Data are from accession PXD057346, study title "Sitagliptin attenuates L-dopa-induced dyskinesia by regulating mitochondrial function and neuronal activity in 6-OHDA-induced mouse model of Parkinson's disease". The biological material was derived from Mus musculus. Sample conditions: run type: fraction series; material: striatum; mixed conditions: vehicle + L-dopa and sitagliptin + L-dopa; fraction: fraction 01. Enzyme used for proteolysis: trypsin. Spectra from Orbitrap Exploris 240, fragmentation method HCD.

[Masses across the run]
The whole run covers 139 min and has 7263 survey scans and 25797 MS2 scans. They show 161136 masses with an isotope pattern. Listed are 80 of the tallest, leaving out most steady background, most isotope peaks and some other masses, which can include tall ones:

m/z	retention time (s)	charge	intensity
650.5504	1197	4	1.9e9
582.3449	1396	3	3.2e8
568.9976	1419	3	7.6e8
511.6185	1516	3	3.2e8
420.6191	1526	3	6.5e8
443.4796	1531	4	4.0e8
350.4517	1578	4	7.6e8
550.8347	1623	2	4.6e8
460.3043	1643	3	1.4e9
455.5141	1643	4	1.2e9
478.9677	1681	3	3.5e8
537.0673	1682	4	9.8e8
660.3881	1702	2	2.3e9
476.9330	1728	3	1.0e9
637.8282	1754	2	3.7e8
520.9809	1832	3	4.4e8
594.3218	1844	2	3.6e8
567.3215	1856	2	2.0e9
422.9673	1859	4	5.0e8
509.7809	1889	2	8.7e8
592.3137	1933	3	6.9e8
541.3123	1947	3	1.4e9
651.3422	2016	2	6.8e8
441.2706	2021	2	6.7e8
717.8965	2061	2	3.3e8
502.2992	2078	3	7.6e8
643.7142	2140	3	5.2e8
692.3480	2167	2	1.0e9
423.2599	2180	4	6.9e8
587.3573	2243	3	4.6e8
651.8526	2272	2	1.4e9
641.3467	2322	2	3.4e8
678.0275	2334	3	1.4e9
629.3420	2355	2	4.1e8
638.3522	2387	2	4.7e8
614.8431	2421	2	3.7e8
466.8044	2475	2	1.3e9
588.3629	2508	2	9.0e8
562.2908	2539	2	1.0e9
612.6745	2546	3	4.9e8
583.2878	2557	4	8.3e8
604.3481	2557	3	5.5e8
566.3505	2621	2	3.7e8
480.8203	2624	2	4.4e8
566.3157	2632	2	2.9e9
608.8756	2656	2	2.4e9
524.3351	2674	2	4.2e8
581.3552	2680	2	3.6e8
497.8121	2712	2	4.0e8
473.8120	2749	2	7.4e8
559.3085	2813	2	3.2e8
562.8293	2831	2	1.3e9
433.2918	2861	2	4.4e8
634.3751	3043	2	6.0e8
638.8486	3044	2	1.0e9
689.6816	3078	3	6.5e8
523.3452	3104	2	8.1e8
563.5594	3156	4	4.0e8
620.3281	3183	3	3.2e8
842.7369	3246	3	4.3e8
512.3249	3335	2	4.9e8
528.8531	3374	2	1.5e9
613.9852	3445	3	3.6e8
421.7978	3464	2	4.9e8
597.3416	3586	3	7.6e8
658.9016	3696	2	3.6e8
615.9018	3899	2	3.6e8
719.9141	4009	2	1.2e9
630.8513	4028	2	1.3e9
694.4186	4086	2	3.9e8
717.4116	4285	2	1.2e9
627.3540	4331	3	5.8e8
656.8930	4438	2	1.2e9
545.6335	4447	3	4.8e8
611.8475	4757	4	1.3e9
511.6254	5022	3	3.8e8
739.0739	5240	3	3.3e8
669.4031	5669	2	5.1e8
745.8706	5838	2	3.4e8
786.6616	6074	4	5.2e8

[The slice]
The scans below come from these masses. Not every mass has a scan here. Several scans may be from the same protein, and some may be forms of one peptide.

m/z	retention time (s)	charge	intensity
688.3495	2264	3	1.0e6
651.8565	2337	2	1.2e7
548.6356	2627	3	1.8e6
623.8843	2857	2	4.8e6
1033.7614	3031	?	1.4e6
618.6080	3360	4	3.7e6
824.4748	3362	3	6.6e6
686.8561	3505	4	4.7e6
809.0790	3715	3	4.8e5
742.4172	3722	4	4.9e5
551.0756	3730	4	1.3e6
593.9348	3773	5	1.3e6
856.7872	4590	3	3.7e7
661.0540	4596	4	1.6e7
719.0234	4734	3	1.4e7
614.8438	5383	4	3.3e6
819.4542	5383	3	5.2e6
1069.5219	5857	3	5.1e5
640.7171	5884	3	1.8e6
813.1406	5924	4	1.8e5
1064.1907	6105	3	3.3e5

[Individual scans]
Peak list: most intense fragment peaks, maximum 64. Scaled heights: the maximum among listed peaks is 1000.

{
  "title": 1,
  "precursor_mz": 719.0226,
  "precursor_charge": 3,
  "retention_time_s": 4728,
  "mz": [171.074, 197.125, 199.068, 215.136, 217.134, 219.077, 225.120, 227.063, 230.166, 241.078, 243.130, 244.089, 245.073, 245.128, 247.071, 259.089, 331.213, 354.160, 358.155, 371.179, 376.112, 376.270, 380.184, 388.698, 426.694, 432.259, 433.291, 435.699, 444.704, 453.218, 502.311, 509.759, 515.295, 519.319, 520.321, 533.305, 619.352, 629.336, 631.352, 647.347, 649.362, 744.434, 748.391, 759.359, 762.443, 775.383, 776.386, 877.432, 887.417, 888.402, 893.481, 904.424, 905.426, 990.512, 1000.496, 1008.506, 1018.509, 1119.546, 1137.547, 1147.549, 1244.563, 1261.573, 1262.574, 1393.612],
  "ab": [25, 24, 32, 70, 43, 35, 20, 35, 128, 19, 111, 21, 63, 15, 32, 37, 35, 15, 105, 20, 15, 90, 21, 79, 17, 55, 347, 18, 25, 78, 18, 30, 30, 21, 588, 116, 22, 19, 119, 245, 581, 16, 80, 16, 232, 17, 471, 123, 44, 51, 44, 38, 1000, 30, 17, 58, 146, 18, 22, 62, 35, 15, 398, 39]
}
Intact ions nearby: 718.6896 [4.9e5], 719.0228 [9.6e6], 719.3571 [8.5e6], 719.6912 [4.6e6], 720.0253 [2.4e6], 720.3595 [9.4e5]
Proposed peptides: {"(tmt)-TTTNEELEDMLESGK(tmt)": "99%"}
From: Syntaxin-1B (Stx1b, P61264)
Matched peaks: 376.270 -> y1; 433.291 -> y2; 520.321 -> y3; 649.362 -> y4; 762.443 -> y5; 893.481 -> y6; 1008.506 -> y7; 1137.547 -> y8; 331.213 -> b1; 432.259 -> b2; 533.305 -> b3; 647.347 -> b4; 776.386 -> b5; 905.426 -> b6; 1018.509 -> b7; 1147.549 -> b8; 1262.574 -> b9; 1393.612 -> b10; 502.311 -> y3-H2O; 631.352 -> y4-H2O; 744.434 -> y5-H2O; 1119.546 -> y8-H2O; 515.295 -> b3-H2O; 629.336 -> b4-H2O; 759.359 -> b5-NH3; 887.417 -> b6-H2O; 888.402 -> b6-NH3; 1000.496 -> b7-H2O; 1244.563 -> b9-H2O; 619.352 -> a4; 748.391 -> a5; 877.432 -> a6; 990.512 -> a7; 215.136 -> EL-CO internal; 217.134 -> ML-CO internal; 219.077 -> DM-CO internal; 225.120 -> EL-H2O internal; 227.063 -> ED-H2O internal; 241.078 -> EE-H2O internal; 243.130 -> EL internal; 244.089 -> NE internal; 245.073 -> ED internal; 245.128 -> ML internal; 247.071 -> DM internal; 259.089 -> EE internal; 358.155 -> LED internal; 376.112 -> EDM internal; 230.166 -> intact tag

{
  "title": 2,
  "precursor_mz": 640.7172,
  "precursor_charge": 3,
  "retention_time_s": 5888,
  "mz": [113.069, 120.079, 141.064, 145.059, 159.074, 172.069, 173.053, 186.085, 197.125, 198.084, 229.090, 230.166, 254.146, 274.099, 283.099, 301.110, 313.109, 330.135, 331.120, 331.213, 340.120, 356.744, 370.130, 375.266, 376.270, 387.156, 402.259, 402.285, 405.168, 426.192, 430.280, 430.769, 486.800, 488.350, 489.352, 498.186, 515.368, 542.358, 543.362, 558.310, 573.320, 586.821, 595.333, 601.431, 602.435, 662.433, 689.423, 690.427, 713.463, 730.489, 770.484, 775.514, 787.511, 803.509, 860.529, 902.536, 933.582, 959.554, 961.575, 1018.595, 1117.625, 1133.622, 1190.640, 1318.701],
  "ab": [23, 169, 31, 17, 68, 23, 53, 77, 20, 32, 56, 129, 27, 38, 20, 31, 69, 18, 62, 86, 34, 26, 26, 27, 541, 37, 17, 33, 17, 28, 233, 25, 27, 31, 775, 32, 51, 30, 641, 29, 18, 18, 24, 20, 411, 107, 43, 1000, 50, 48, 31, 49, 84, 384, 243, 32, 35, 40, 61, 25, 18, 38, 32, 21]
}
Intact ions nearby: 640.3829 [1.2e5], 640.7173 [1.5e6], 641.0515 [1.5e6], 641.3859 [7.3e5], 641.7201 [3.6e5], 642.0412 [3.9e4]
Proposed peptides: {"(tmt)-TVLFLGTGDGQLLK(tmt)": "99%"}
From: Plexin-C1 (Plxnc1, Q9QZC2)
Matched peaks: 376.270 -> y1; 489.352 -> y2; 602.435 -> y3; 730.489 -> y4; 787.511 -> y5; 902.536 -> y6; 959.554 -> y7; 1117.625 -> y9; 331.213 -> b1; 430.280 -> b2; 543.362 -> b3; 690.427 -> b4; 803.509 -> b5; 860.529 -> b6; 961.575 -> b7; 1018.595 -> b8; 1133.622 -> b9; 1190.640 -> b10; 1318.701 -> b11; 713.463 -> y4-NH3; 770.484 -> y5-NH3; 402.285 -> a2; 515.368 -> a3; 662.433 -> a4; 775.514 -> a5; 933.582 -> a7; 141.064 -> GT-H2O internal; 145.059 -> GD-CO internal; 159.074 -> GT internal; 173.053 -> GD internal; 186.085 -> GQ internal; 274.099 -> TGD internal; 301.110 -> DGQ internal; 331.120 -> GTGD internal; 120.079 -> immonium F; 230.166 -> intact tag

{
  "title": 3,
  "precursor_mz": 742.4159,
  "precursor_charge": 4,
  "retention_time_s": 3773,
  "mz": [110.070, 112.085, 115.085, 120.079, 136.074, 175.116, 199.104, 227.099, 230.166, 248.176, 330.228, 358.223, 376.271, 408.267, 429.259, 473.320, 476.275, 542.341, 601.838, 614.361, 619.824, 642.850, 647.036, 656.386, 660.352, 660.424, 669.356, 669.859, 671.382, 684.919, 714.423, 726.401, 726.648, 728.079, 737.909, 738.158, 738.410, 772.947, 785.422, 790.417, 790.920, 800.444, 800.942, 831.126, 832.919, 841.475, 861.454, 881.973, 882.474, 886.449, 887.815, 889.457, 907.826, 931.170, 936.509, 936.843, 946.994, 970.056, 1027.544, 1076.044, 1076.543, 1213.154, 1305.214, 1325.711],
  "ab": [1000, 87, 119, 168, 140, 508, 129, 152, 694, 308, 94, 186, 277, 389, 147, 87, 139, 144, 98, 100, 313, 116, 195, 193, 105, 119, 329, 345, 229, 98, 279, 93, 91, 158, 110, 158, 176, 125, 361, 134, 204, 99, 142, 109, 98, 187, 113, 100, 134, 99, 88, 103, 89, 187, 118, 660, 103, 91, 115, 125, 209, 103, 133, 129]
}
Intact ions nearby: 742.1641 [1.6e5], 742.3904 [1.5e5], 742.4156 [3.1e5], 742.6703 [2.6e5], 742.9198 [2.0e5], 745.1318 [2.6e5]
Proposed peptides: {"(tmt)-QALNEIETRHNEIIK(tmt)LETSIR picked at isotope +1": "99%"}
From: Syntaxin-1B (Stx1b, P61264)
Matched peaks: 175.116 -> y1; 476.275 -> y4; 772.947 -> y11²⁺; 841.475 -> y12²⁺; 970.056 -> y14²⁺; 647.036 -> y14³⁺; 358.223 -> b1; 429.259 -> b2; 542.341 -> b3; 656.386 -> b4; 785.422 -> b5; 1027.544 -> b7; 642.850 -> b9²⁺; 832.919 -> b12²⁺; 889.457 -> b13²⁺; 330.228 -> a1; 737.909 -> p-NH3⁴⁺; 110.070 -> immonium H; 112.085 -> immonium R-NH3; 230.166 -> intact tag; 738.158 -> p-NH3⁴⁺+i; 738.410 -> p-NH3⁴⁺+2i

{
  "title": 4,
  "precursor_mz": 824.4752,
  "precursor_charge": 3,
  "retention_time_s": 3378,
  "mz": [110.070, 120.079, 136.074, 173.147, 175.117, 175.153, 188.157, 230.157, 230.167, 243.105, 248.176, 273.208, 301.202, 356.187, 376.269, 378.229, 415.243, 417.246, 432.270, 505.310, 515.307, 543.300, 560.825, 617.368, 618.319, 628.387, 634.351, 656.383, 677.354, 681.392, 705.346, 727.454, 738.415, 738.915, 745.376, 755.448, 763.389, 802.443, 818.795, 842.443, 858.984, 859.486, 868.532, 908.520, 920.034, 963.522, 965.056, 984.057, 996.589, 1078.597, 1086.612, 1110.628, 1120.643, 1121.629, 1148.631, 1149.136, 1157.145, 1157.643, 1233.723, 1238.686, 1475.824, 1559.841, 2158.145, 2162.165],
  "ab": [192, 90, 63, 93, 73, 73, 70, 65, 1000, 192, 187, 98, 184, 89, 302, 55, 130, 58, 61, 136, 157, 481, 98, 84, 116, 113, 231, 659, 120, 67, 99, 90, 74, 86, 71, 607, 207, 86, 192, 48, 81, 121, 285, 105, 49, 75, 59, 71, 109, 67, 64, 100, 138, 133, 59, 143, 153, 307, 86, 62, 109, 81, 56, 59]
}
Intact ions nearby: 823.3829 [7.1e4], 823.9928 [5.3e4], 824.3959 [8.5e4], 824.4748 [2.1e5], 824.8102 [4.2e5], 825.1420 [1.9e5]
Proposed peptides: {"(tmt)-ANQLVLQNQLK(tmt)EEEK(tmt)": "99%"}
From: BRCA1-associated protein (Brap, Q99MP8)
Matched peaks: 376.269 -> y1; 505.310 -> y2; 634.351 -> y3; 763.389 -> y4; 1120.643 -> y5; 560.825 -> y5²⁺; 1233.723 -> y6; 617.368 -> y6²⁺; 681.392 -> y7²⁺; 1475.824 -> y8; 738.415 -> y8²⁺; 802.443 -> y9²⁺; 858.984 -> y10²⁺; 908.520 -> y11²⁺; 965.056 -> y12²⁺; 301.202 -> b1; 415.243 -> b2; 543.300 -> b3; 656.383 -> b4; 755.448 -> b5; 868.532 -> b6; 996.589 -> b7; 1110.628 -> b8; 1238.686 -> b9; 984.057 -> b13²⁺; 745.376 -> y4-H2O; 273.208 -> a1; 515.307 -> a3; 628.387 -> a4; 727.454 -> a5; 818.795 -> p-NH3³⁺; 243.105 -> NQ internal; 356.187 -> NQL internal; 230.167 -> intact tag; 738.915 -> y8²⁺+i; 859.486 -> y10²⁺+i

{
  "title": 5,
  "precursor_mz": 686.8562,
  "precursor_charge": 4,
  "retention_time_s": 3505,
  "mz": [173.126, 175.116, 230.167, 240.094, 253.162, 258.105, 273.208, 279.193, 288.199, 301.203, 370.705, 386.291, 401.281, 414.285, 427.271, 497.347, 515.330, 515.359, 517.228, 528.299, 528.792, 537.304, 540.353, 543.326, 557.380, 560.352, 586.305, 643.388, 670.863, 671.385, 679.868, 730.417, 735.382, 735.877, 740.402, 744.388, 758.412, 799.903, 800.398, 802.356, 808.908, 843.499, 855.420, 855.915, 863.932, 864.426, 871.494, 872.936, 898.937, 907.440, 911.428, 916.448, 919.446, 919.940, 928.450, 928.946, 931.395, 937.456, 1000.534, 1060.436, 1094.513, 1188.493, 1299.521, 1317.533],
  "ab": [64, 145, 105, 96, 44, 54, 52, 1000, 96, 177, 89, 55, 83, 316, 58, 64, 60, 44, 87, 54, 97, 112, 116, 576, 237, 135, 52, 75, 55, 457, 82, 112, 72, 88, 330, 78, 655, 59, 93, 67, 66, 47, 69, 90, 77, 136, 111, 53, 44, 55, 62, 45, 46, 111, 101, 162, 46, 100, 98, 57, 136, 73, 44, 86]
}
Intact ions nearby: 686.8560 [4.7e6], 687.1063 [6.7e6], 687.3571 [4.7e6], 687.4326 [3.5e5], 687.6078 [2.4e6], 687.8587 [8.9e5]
Proposed peptides: {"(tmt)-AIEQSIEQEEGLN(deam)RSSADLRIR": "95%"}
From: Syntaxin-1B (Stx1b, P61264)
Matched peaks: 175.116 -> y1; 288.199 -> y2; 557.380 -> y4; 279.193 -> y4²⁺; 537.304 -> y9²⁺; 679.868 -> y12²⁺; 744.388 -> y13²⁺; 808.908 -> y14²⁺; 872.936 -> y15²⁺; 937.456 -> y16²⁺; 301.203 -> b1; 414.285 -> b2; 543.326 -> b3; 671.385 -> b4; 758.412 -> b5; 871.494 -> b6; 1000.534 -> b7; 1094.513 -> b18²⁺; 427.271 -> y3-NH3; 540.353 -> y4-NH3; 528.299 -> y9-H2O²⁺; 528.792 -> y9-NH3²⁺; 586.305 -> y10-NH3²⁺; 670.863 -> y12-H2O²⁺; 735.382 -> y13-H2O²⁺; 735.877 -> y13-NH3²⁺; 799.903 -> y14-H2O²⁺; 800.398 -> y14-NH3²⁺; 863.932 -> y15-H2O²⁺; 864.426 -> y15-NH3²⁺; 928.450 -> y16-H2O²⁺; 928.946 -> y16-NH3²⁺; 740.402 -> b5-H2O; 273.208 -> a1; 386.291 -> a2; 515.330 -> a3; 643.388 -> a4; 730.417 -> a5; 843.499 -> a6; 240.094 -> EQ-H2O internal; 258.105 -> EQ internal; 230.167 -> intact tag

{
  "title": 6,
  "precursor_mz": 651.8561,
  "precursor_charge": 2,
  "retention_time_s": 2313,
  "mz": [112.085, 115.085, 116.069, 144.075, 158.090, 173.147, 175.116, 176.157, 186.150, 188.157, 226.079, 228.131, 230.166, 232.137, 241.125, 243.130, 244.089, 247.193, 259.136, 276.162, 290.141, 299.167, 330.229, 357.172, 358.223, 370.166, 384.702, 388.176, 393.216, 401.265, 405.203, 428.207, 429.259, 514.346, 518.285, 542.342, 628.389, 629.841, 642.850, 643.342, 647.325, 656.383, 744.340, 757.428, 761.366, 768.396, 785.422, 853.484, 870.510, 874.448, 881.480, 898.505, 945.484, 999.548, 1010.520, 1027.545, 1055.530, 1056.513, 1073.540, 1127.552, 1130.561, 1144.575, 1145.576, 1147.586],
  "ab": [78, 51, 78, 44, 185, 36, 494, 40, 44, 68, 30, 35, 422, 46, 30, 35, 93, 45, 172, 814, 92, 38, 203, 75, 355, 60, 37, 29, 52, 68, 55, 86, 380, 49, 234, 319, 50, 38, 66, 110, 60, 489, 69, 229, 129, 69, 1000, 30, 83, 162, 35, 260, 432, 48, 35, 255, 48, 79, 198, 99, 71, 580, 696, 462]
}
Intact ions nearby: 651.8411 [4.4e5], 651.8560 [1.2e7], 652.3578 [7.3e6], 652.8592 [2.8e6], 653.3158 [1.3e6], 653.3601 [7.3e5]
Proposed peptides: {"(tmt)-QALNEIETR": "99%"}
From: Syntaxin-1B (Stx1b, P61264)
Matched peaks: 175.116 -> y1; 276.162 -> y2; 405.203 -> y3; 518.285 -> y4; 647.325 -> y5; 761.366 -> y6; 874.448 -> y7; 945.484 -> y8; 358.223 -> b1; 429.259 -> b2; 542.342 -> b3; 656.383 -> b4; 785.422 -> b5; 898.505 -> b6; 1027.545 -> b7; 158.090 -> y1-NH3; 259.136 -> y2-NH3; 388.176 -> y3-NH3; 744.340 -> y6-NH3; 768.396 -> b5-NH3; 881.480 -> b6-NH3; 1010.520 -> b7-NH3; 330.229 -> a1; 401.265 -> a2; 514.346 -> a3; 628.389 -> a4; 757.428 -> a5; 870.510 -> a6; 999.548 -> a7; 642.850 -> p-H2O²⁺; 643.342 -> p-NH3²⁺; 226.079 -> NE-H2O internal; 228.131 -> LN internal; 243.130 -> EI internal; 244.089 -> NE internal; 299.167 -> ALN internal; 357.172 -> LNE internal; 428.207 -> ALNE internal; 112.085 -> immonium R-NH3; 230.166 -> intact tag

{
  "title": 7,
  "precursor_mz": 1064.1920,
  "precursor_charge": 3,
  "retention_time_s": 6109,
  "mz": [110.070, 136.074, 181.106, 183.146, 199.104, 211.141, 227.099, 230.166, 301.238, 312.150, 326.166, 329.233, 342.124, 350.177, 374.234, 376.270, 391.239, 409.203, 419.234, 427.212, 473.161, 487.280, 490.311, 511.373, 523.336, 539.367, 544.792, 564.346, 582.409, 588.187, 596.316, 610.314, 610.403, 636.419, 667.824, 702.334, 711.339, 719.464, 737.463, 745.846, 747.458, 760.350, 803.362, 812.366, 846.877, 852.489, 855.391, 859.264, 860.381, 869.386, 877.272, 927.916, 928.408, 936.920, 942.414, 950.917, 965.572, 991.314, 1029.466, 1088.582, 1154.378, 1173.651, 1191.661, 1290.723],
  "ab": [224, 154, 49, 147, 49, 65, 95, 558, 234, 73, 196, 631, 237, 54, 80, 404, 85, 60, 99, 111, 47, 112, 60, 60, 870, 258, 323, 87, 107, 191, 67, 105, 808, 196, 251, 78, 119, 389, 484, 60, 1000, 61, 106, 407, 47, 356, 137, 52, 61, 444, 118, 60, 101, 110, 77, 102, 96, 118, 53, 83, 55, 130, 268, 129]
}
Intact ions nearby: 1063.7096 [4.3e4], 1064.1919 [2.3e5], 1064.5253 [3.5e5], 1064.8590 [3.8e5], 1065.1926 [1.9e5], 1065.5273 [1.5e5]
Proposed peptides: {"(tmt)-VPLAHPEDMDSSDNYVEPLDTIFK(tmt)": "99%"}
From: Rho GTPase-activating protein 5 (Arhgap5, P97393)
Matched peaks: 376.270 -> y1; 523.336 -> y2; 636.419 -> y3; 737.463 -> y4; 852.489 -> y5; 965.572 -> y6; 1191.661 -> y8; 1290.723 -> y9; 329.233 -> b1; 539.367 -> b3; 610.403 -> b4; 747.458 -> b5; 374.234 -> b5²⁺; 487.280 -> b7²⁺; 1088.582 -> b8; 544.792 -> b8²⁺; 610.314 -> b9²⁺; 667.824 -> b10²⁺; 711.339 -> b11²⁺; 812.366 -> b13²⁺; 869.386 -> b14²⁺; 950.917 -> b15²⁺; 1173.651 -> y8-H2O; 702.334 -> b11-H2O²⁺; 745.846 -> b12-H2O²⁺; 803.362 -> b13-H2O²⁺; 860.381 -> b14-H2O²⁺; 301.238 -> a1; 511.373 -> a3; 582.409 -> a4; 719.464 -> a5; 183.146 -> PL-CO internal; 199.104 -> PE-CO internal; 211.141 -> PL internal; 227.099 -> PE internal; 326.166 -> VEP internal; 342.124 -> PED internal; 419.234 -> PLAH internal; 427.212 -> PLDT internal; 473.161 -> PEDM internal; 588.187 -> PEDMD internal; 110.070 -> immonium H; 136.074 -> immonium Y; 230.166 -> intact tag

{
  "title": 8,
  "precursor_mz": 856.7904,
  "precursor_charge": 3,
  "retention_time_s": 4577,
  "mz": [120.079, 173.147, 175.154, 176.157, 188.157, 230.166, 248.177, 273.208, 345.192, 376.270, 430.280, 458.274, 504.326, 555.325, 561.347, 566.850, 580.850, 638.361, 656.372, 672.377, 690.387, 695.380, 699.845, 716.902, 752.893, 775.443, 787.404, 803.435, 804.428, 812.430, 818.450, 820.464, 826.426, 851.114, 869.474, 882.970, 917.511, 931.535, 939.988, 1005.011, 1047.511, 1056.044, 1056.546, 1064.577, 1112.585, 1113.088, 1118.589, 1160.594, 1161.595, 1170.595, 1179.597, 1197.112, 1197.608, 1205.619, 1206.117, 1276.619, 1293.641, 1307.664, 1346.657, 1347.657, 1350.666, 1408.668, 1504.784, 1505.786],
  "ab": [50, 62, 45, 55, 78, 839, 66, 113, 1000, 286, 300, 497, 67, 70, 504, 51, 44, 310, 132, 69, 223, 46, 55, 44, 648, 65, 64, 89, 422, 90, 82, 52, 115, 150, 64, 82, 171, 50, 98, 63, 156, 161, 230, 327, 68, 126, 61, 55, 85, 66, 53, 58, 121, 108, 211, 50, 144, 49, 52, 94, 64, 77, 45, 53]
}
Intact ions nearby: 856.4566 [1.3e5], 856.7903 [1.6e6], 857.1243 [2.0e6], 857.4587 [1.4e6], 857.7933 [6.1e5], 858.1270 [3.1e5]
Proposed peptides: {"(tmt)-DLPTFK(tmt)DNDFLNEGQK(tmt)": "99%"}
From: Phosphatidylinositol 5-phosphate 4-kinase type-2 beta (Pip4k2b, Q80XI4)
Matched peaks: 376.270 -> y1; 504.326 -> y2; 561.347 -> y3; 690.387 -> y4; 804.428 -> y5; 917.511 -> y6; 1064.577 -> y7; 1179.597 -> y8; 1293.641 -> y9; 1408.668 -> y10; 1056.044 -> y14²⁺; 1112.585 -> y15²⁺; 345.192 -> b1; 458.274 -> b2; 555.325 -> b3; 656.372 -> b4; 803.435 -> b5; 580.850 -> b6²⁺; 638.361 -> b7²⁺; 695.380 -> b8²⁺; 1504.784 -> b9; 752.893 -> b9²⁺; 826.426 -> b10²⁺; 882.970 -> b11²⁺; 939.988 -> b12²⁺; 672.377 -> y4-H2O; 787.404 -> y5-NH3; 1161.595 -> y8-H2O; 1276.619 -> y9-NH3; 430.280 -> a2; 775.443 -> a5; 851.114 -> p-NH3³⁺; 818.450 -> PTFK(tmt)D internal; 120.079 -> immonium F; 230.166 -> intact tag; 1056.546 -> y14²⁺+i; 1113.088 -> y15²⁺+i; 1505.786 -> b9+i

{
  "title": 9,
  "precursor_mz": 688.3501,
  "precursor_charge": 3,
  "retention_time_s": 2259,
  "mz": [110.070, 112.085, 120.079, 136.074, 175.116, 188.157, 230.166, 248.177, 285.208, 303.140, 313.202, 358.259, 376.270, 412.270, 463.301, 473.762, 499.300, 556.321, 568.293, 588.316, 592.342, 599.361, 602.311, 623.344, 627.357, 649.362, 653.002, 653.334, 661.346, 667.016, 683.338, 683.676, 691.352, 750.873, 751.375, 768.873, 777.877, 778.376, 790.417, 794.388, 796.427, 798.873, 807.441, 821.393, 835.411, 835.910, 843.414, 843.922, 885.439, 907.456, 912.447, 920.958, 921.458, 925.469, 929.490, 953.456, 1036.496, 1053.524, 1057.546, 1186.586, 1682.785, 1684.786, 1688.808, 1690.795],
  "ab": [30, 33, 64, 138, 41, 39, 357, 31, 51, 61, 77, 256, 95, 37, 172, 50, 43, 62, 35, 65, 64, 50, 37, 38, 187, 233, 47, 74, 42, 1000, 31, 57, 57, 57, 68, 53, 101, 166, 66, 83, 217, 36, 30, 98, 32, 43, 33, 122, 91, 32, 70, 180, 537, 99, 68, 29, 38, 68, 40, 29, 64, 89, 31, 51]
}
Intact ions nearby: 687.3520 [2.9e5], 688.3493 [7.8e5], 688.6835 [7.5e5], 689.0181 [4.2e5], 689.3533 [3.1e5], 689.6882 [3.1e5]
Proposed peptides: {"(tmt)-M(ox)VSGAYRQEFGESK(tmt)": "99%"}
From: Methylmalonyl-CoA mutase, mitochondrial (Mmut, P16332)
Matched peaks: 376.270 -> y1; 463.301 -> y2; 592.342 -> y3; 649.362 -> y4; 796.427 -> y5; 925.469 -> y6; 1053.524 -> y7; 750.873 -> y11²⁺; 794.388 -> y12²⁺; 843.922 -> y13²⁺; 691.352 -> b5; 358.259 -> y1-H2O; 907.456 -> y6-H2O; 1036.496 -> y7-NH3; 835.411 -> y13-NH3²⁺; 412.270 -> b2-CH4SO; 499.300 -> b3-CH4SO; 556.321 -> b4-CH4SO; 602.311 -> b4-H2O; 627.357 -> b5-CH4SO; 790.417 -> b6-CH4SO; 667.016 -> p-CH4SO³⁺; 112.085 -> immonium R-NH3; 120.079 -> immonium F; 136.074 -> immonium Y; 230.166 -> intact tag; 751.375 -> y11²⁺+i; 835.910 -> y13-NH3²⁺+i

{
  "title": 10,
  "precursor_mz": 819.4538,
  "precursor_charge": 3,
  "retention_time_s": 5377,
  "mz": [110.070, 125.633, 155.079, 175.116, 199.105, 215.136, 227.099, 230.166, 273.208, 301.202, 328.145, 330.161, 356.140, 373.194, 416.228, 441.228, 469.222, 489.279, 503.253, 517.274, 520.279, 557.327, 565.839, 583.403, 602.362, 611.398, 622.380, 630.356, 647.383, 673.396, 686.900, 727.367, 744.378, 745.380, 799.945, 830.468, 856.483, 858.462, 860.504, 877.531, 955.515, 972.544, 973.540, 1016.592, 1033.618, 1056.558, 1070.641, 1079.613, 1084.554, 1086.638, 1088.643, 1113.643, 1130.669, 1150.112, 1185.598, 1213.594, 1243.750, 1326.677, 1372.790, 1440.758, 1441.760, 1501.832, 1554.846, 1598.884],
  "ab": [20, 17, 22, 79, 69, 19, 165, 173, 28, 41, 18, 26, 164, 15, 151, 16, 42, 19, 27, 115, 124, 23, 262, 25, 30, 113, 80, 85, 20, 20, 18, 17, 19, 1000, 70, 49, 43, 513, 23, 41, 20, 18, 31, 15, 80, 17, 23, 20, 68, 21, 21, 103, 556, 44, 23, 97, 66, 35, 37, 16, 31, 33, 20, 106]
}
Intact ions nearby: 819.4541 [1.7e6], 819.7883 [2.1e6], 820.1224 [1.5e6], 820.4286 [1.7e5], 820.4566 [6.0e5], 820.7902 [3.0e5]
Proposed peptides: {"(tmt)-ADTLDLPEELPGVK(tmt)PFTR": "99%"}
From: Methylmalonyl-CoA mutase, mitochondrial (Mmut, P16332)
Matched peaks: 175.116 -> y1; 520.279 -> y4; 877.531 -> y5; 1033.618 -> y7; 1130.669 -> y8; 565.839 -> y8²⁺; 1243.750 -> y9; 622.380 -> y9²⁺; 1372.790 -> y10; 686.900 -> y10²⁺; 1501.832 -> y11; 1598.884 -> y12; 799.945 -> y12²⁺; 856.483 -> y13²⁺; 301.202 -> b1; 416.228 -> b2; 517.274 -> b3; 630.356 -> b4; 745.380 -> b5; 858.462 -> b6; 955.515 -> b7; 1084.554 -> b8; 1213.594 -> b9; 1326.677 -> b10; 503.253 -> y4-NH3; 860.504 -> y5-NH3; 1016.592 -> y7-NH3; 1113.643 -> y8-NH3; 557.327 -> y8-NH3²⁺; 727.367 -> b5-H2O; 273.208 -> a1; 489.279 -> a3; 602.362 -> a4; 830.468 -> a6; 1056.558 -> a8; 1185.598 -> a9; 155.079 -> PG internal; 199.105 -> PE-CO internal; 215.136 -> TL internal; 227.099 -> PE internal; 330.161 -> DTL internal; 356.140 -> PEE internal; 469.222 -> LPEE internal; 611.398 -> PGVK(tmt) internal; 230.166 -> intact tag

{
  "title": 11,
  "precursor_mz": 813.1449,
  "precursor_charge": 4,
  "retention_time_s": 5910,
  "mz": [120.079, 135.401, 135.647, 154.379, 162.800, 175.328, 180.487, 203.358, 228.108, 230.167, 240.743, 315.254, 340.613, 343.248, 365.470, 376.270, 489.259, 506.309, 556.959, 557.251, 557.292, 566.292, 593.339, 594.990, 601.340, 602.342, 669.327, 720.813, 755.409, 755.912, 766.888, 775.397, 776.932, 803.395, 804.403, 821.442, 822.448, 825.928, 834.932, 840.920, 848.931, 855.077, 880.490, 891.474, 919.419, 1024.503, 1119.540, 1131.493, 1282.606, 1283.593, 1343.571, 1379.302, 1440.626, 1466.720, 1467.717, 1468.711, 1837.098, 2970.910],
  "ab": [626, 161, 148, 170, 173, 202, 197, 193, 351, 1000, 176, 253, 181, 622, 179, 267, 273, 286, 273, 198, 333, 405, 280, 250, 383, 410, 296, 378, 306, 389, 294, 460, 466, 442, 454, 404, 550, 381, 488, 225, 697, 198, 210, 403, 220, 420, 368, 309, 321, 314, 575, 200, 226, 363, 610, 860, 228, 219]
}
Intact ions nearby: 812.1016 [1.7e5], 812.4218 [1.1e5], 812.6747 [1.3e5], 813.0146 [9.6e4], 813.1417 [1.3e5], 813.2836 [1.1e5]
Proposed peptides: none found

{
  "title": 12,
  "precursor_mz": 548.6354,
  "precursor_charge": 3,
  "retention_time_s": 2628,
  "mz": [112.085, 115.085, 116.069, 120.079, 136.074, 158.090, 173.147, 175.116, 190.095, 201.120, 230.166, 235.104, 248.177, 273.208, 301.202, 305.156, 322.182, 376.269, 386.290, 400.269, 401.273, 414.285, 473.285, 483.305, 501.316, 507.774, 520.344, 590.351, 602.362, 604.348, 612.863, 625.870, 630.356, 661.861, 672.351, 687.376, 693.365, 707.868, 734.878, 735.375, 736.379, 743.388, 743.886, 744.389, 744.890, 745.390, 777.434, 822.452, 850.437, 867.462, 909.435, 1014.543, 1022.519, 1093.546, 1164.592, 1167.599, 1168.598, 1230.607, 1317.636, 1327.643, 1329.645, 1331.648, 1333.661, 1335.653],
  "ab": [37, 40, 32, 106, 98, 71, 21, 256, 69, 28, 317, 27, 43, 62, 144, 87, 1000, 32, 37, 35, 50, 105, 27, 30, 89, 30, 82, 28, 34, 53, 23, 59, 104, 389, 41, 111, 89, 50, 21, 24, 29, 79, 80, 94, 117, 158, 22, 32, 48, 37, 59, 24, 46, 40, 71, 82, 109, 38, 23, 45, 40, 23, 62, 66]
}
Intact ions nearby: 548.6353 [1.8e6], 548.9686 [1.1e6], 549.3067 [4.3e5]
Proposed peptides: {"(tmt)-AISEGYK(tmt)DFR": "99%"}
From: Cytidine deaminase (Cda, P56389)
Matched peaks: 175.116 -> y1; 322.182 -> y2; 1014.543 -> y6; 507.774 -> y6²⁺; 1230.607 -> y8; 672.351 -> y9²⁺; 301.202 -> b1; 414.285 -> b2; 501.316 -> b3; 630.356 -> b4; 687.376 -> b5; 850.437 -> b6; 604.348 -> b7²⁺; 661.861 -> b8²⁺; 158.090 -> y1-NH3; 305.156 -> y2-NH3; 777.434 -> y4-NH3; 483.305 -> b3-H2O; 273.208 -> a1; 386.290 -> a2; 602.362 -> a4; 822.452 -> p²⁺; 201.120 -> IS internal; 473.285 -> K(tmt)D internal; 693.365 -> GYK(tmt)D internal; 112.085 -> immonium R-NH3; 120.079 -> immonium F; 136.074 -> immonium Y; 230.166 -> intact tag

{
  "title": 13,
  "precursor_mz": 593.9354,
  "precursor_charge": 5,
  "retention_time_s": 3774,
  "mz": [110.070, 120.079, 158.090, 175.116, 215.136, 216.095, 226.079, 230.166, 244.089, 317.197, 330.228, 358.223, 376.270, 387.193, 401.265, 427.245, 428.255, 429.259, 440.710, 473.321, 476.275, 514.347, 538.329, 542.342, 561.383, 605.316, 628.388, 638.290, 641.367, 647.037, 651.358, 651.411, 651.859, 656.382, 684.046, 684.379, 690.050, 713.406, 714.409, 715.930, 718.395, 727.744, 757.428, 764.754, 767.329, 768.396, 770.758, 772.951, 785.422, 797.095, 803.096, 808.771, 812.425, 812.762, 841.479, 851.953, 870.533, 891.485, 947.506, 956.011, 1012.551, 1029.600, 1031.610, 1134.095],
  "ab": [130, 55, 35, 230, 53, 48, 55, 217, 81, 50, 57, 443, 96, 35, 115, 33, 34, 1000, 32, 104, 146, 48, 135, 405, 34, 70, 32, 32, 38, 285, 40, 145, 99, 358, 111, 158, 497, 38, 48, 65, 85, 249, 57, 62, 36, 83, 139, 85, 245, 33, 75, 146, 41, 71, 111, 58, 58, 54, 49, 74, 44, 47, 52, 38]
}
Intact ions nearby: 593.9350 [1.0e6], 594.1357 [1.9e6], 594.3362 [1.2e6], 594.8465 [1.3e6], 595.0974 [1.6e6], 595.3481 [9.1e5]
Against scan 6, this peptide measures about 1662.94 Da heavier. The peaks in common include scan 6's b1, b2, b3, b4, b5 and y1.
Proposed peptides: {"(tmt)-QALNEIETRHNEIIK(tmt)LETSIR": "99%"}
From: Syntaxin-1B (Stx1b, P61264)
Matched peaks: 175.116 -> y1; 476.275 -> y4; 605.316 -> y5; 718.395 -> y6; 538.329 -> y7²⁺; 651.411 -> y9²⁺; 715.930 -> y10²⁺; 772.951 -> y11²⁺; 841.479 -> y12²⁺; 647.037 -> y14³⁺; 690.050 -> y15³⁺; 727.744 -> y16³⁺; 770.758 -> y17³⁺; 808.771 -> y18³⁺; 358.223 -> b1; 429.259 -> b2; 542.342 -> b3; 656.382 -> b4; 785.422 -> b5; 768.396 -> b11²⁺; 158.090 -> y1-NH3; 330.228 -> a1; 401.265 -> a2; 514.347 -> a3; 628.388 -> a4; 757.428 -> a5; 216.095 -> NE-CO internal; 226.079 -> NE-H2O internal; 244.089 -> NE internal; 387.193 -> ETR internal; 110.070 -> immonium H; 230.166 -> intact tag

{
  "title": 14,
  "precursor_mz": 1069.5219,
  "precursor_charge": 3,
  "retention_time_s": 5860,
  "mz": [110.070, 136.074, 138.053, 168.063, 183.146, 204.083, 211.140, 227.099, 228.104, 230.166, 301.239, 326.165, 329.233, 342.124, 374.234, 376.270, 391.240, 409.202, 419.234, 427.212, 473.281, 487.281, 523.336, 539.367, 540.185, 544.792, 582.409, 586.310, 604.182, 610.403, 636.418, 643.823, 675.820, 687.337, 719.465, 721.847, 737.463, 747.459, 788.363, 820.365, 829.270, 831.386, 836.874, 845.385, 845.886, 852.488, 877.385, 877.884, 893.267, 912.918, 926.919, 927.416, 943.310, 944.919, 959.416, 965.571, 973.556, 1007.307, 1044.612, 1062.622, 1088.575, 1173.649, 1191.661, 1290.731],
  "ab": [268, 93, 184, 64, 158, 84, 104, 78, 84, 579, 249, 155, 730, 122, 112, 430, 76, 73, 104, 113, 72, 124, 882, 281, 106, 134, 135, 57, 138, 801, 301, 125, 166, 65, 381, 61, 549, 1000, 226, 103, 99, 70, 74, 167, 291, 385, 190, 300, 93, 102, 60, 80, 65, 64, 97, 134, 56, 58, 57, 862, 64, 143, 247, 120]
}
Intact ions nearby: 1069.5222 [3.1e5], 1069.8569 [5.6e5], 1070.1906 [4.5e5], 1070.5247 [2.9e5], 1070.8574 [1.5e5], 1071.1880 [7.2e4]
Against scan 7, this peptide measures about 15.99 Da heavier. Shared peaks include that scan's y1, y2, y3, y4, y5, y6, y8 and y9. Shifted by that mass, divided by the ion's charge: that scan's b10²⁺ to 675.820, b13²⁺ to 820.365, b14²⁺ to 877.385.
Proposed peptides: {"(tmt)-VPLAHPEDM(ox)DSSDNYVEPLDTIFK(tmt)": "99%"}
From: Rho GTPase-activating protein 5 (Arhgap5, P97393)
Matched peaks: 376.270 -> y1; 523.336 -> y2; 636.418 -> y3; 737.463 -> y4; 852.488 -> y5; 965.571 -> y6; 1062.622 -> y7; 1191.661 -> y8; 1290.731 -> y9; 329.233 -> b1; 539.367 -> b3; 610.403 -> b4; 747.459 -> b5; 374.234 -> b5²⁺; 973.556 -> b7; 487.281 -> b7²⁺; 1088.575 -> b8; 544.792 -> b8²⁺; 675.820 -> b10²⁺; 820.365 -> b13²⁺; 877.385 -> b14²⁺; 1044.612 -> y7-H2O; 1173.649 -> y8-H2O; 301.239 -> a1; 582.409 -> a4; 719.465 -> a5; 183.146 -> PL-CO internal; 211.140 -> PL internal; 227.099 -> PE internal; 326.165 -> VEP internal; 342.124 -> PED internal; 419.234 -> PLAH internal; 427.212 -> PLDT internal; 604.182 -> PEDM(ox)D internal; 110.070 -> immonium H; 136.074 -> immonium Y; 230.166 -> intact tag; 877.884 -> b14²⁺+i

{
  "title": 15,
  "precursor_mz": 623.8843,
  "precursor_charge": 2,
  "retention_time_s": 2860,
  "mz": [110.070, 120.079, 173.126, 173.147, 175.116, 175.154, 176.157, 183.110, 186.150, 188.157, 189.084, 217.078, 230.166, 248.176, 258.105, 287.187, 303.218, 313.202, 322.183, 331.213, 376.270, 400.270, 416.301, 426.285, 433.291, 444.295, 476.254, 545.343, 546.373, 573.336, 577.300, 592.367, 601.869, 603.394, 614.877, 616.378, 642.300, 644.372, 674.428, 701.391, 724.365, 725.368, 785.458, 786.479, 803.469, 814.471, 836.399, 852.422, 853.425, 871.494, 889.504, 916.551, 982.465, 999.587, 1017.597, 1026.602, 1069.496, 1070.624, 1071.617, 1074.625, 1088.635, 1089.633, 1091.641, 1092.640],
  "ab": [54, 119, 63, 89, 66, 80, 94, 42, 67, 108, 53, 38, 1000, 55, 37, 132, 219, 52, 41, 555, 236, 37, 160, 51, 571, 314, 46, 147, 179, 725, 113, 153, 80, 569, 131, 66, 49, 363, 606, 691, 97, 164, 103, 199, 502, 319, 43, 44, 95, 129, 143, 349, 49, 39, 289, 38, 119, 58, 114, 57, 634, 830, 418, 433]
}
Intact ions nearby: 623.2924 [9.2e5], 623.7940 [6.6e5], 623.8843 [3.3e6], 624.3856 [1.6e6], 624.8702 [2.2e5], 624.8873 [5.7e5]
Proposed peptides: {"(tmt)-TIEAGIGK(tmt)": "99%"}
From: Rho GTPase-activating protein 5 (Arhgap5, P97393)
Matched peaks: 376.270 -> y1; 433.291 -> y2; 546.373 -> y3; 603.394 -> y4; 674.428 -> y5; 803.469 -> y6; 916.551 -> y7; 331.213 -> b1; 444.295 -> b2; 573.336 -> b3; 644.372 -> b4; 701.391 -> b5; 814.471 -> b6; 871.494 -> b7; 785.458 -> y6-H2O; 426.285 -> b2-H2O; 303.218 -> a1; 416.301 -> a2; 545.343 -> a3; 616.378 -> a4; 786.479 -> a6; 614.877 -> p-H2O²⁺; 258.105 -> EAG internal; 230.166 -> intact tag

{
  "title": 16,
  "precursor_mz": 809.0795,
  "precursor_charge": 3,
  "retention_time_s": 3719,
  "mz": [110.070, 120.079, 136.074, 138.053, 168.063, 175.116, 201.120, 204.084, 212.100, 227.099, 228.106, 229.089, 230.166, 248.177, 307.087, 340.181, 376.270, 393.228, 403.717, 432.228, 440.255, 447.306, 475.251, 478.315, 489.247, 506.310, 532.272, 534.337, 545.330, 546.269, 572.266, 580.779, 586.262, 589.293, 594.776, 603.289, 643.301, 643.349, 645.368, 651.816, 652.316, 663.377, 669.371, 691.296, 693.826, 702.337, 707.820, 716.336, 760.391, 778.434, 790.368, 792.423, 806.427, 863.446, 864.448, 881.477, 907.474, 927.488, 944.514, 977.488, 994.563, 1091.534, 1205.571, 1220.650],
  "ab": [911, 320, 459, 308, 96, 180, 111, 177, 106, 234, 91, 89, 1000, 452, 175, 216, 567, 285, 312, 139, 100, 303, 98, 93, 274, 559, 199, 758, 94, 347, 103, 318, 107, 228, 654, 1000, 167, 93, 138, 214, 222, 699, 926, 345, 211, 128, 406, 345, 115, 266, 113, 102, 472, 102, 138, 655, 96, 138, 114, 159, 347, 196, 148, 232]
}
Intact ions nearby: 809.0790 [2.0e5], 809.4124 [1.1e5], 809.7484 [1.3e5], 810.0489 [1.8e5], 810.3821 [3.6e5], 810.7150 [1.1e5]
Proposed peptides: {"(tmt)-YLYHGNNNPELAFESAK(tmt)": "99%"}
From: MKIAA0225 protein (Nup205, Q6ZQG1)
Matched peaks: 376.270 -> y1; 447.306 -> y2; 534.337 -> y3; 663.377 -> y4; 881.477 -> y6; 994.563 -> y7; 1220.650 -> y9; 393.228 -> b1; 506.310 -> b2; 669.371 -> b3; 806.427 -> b4; 403.717 -> b4²⁺; 863.446 -> b5; 432.228 -> b5²⁺; 977.488 -> b6; 489.247 -> b6²⁺; 1091.534 -> b7; 546.269 -> b7²⁺; 1205.571 -> b8; 603.289 -> b8²⁺; 651.816 -> b9²⁺; 716.336 -> b10²⁺; 645.368 -> y4-H2O; 864.448 -> y6-NH3; 594.776 -> b8-NH3²⁺; 643.301 -> b9-NH3²⁺; 707.820 -> b10-NH3²⁺; 478.315 -> a2; 778.434 -> a4; 212.100 -> NP internal; 227.099 -> PE internal; 229.089 -> NN internal; 340.181 -> PEL internal; 110.070 -> immonium H; 120.079 -> immonium F; 136.074 -> immonium Y; 230.166 -> intact tag; 652.316 -> b9²⁺+i

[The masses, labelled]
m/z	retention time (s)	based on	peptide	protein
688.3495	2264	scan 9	(tmt)-M(ox)VSGAYRQEFGESK(tmt)	Mmut
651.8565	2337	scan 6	(tmt)-QALNEIETR	Stx1b
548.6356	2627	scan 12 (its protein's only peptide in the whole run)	(tmt)-AISEGYK(tmt)DFR	Cda (rests on one peptide)
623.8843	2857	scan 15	(tmt)-TIEAGIGK(tmt)	Arhgap5
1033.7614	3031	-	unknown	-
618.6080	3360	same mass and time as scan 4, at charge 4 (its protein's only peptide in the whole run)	(tmt)-ANQLVLQNQLK(tmt)EEEK(tmt)	Brap (rests on one peptide)
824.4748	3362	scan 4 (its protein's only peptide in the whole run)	(tmt)-ANQLVLQNQLK(tmt)EEEK(tmt)	Brap (rests on one peptide)
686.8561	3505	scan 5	(tmt)-AIEQSIEQEEGLN(deam)RSSADLRIR	Stx1b
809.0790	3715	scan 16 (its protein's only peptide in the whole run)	(tmt)-YLYHGNNNPELAFESAK(tmt)	Nup205 (rests on one peptide)
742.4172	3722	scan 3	(tmt)-QALNEIETRHNEIIK(tmt)LETSIR picked at isotope +1	Stx1b
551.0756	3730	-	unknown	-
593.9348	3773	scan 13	(tmt)-QALNEIETRHNEIIK(tmt)LETSIR	Stx1b
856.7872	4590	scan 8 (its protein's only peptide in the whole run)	(tmt)-DLPTFK(tmt)DNDFLNEGQK(tmt)	Pip4k2b (rests on one peptide)
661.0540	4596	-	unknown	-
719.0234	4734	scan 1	(tmt)-TTTNEELEDMLESGK(tmt)	Stx1b
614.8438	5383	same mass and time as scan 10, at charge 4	(tmt)-ADTLDLPEELPGVK(tmt)PFTR	Mmut
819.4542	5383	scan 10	(tmt)-ADTLDLPEELPGVK(tmt)PFTR	Mmut
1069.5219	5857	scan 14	(tmt)-VPLAHPEDM(ox)DSSDNYVEPLDTIFK(tmt)	Arhgap5
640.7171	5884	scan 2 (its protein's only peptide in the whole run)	(tmt)-TVLFLGTGDGQLLK(tmt)	Plxnc1 (rests on one peptide)
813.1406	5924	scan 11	unknown	-
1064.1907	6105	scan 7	(tmt)-VPLAHPEDMDSSDNYVEPLDTIFK(tmt)	Arhgap5

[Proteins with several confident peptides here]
- Scans 1, 3, 5, 6 and 13: 4 peptides of Syntaxin-1B (Stx1b, P61264). These scans cover residues 94-115, 158-172 and 189-209 of its 288 residues.
- Scans 7, 14 and 15: 2 peptides of Rho GTPase-activating protein 5 (Arhgap5, P97393). These scans cover residues 1061-1068 and 1077-1100 of its 1503 residues.
- Scans 9 and 10: 2 peptides of Methylmalonyl-CoA mutase, mitochondrial (Mmut, P16332). These scans cover residues 74-91 and 580-593 of its 748 residues.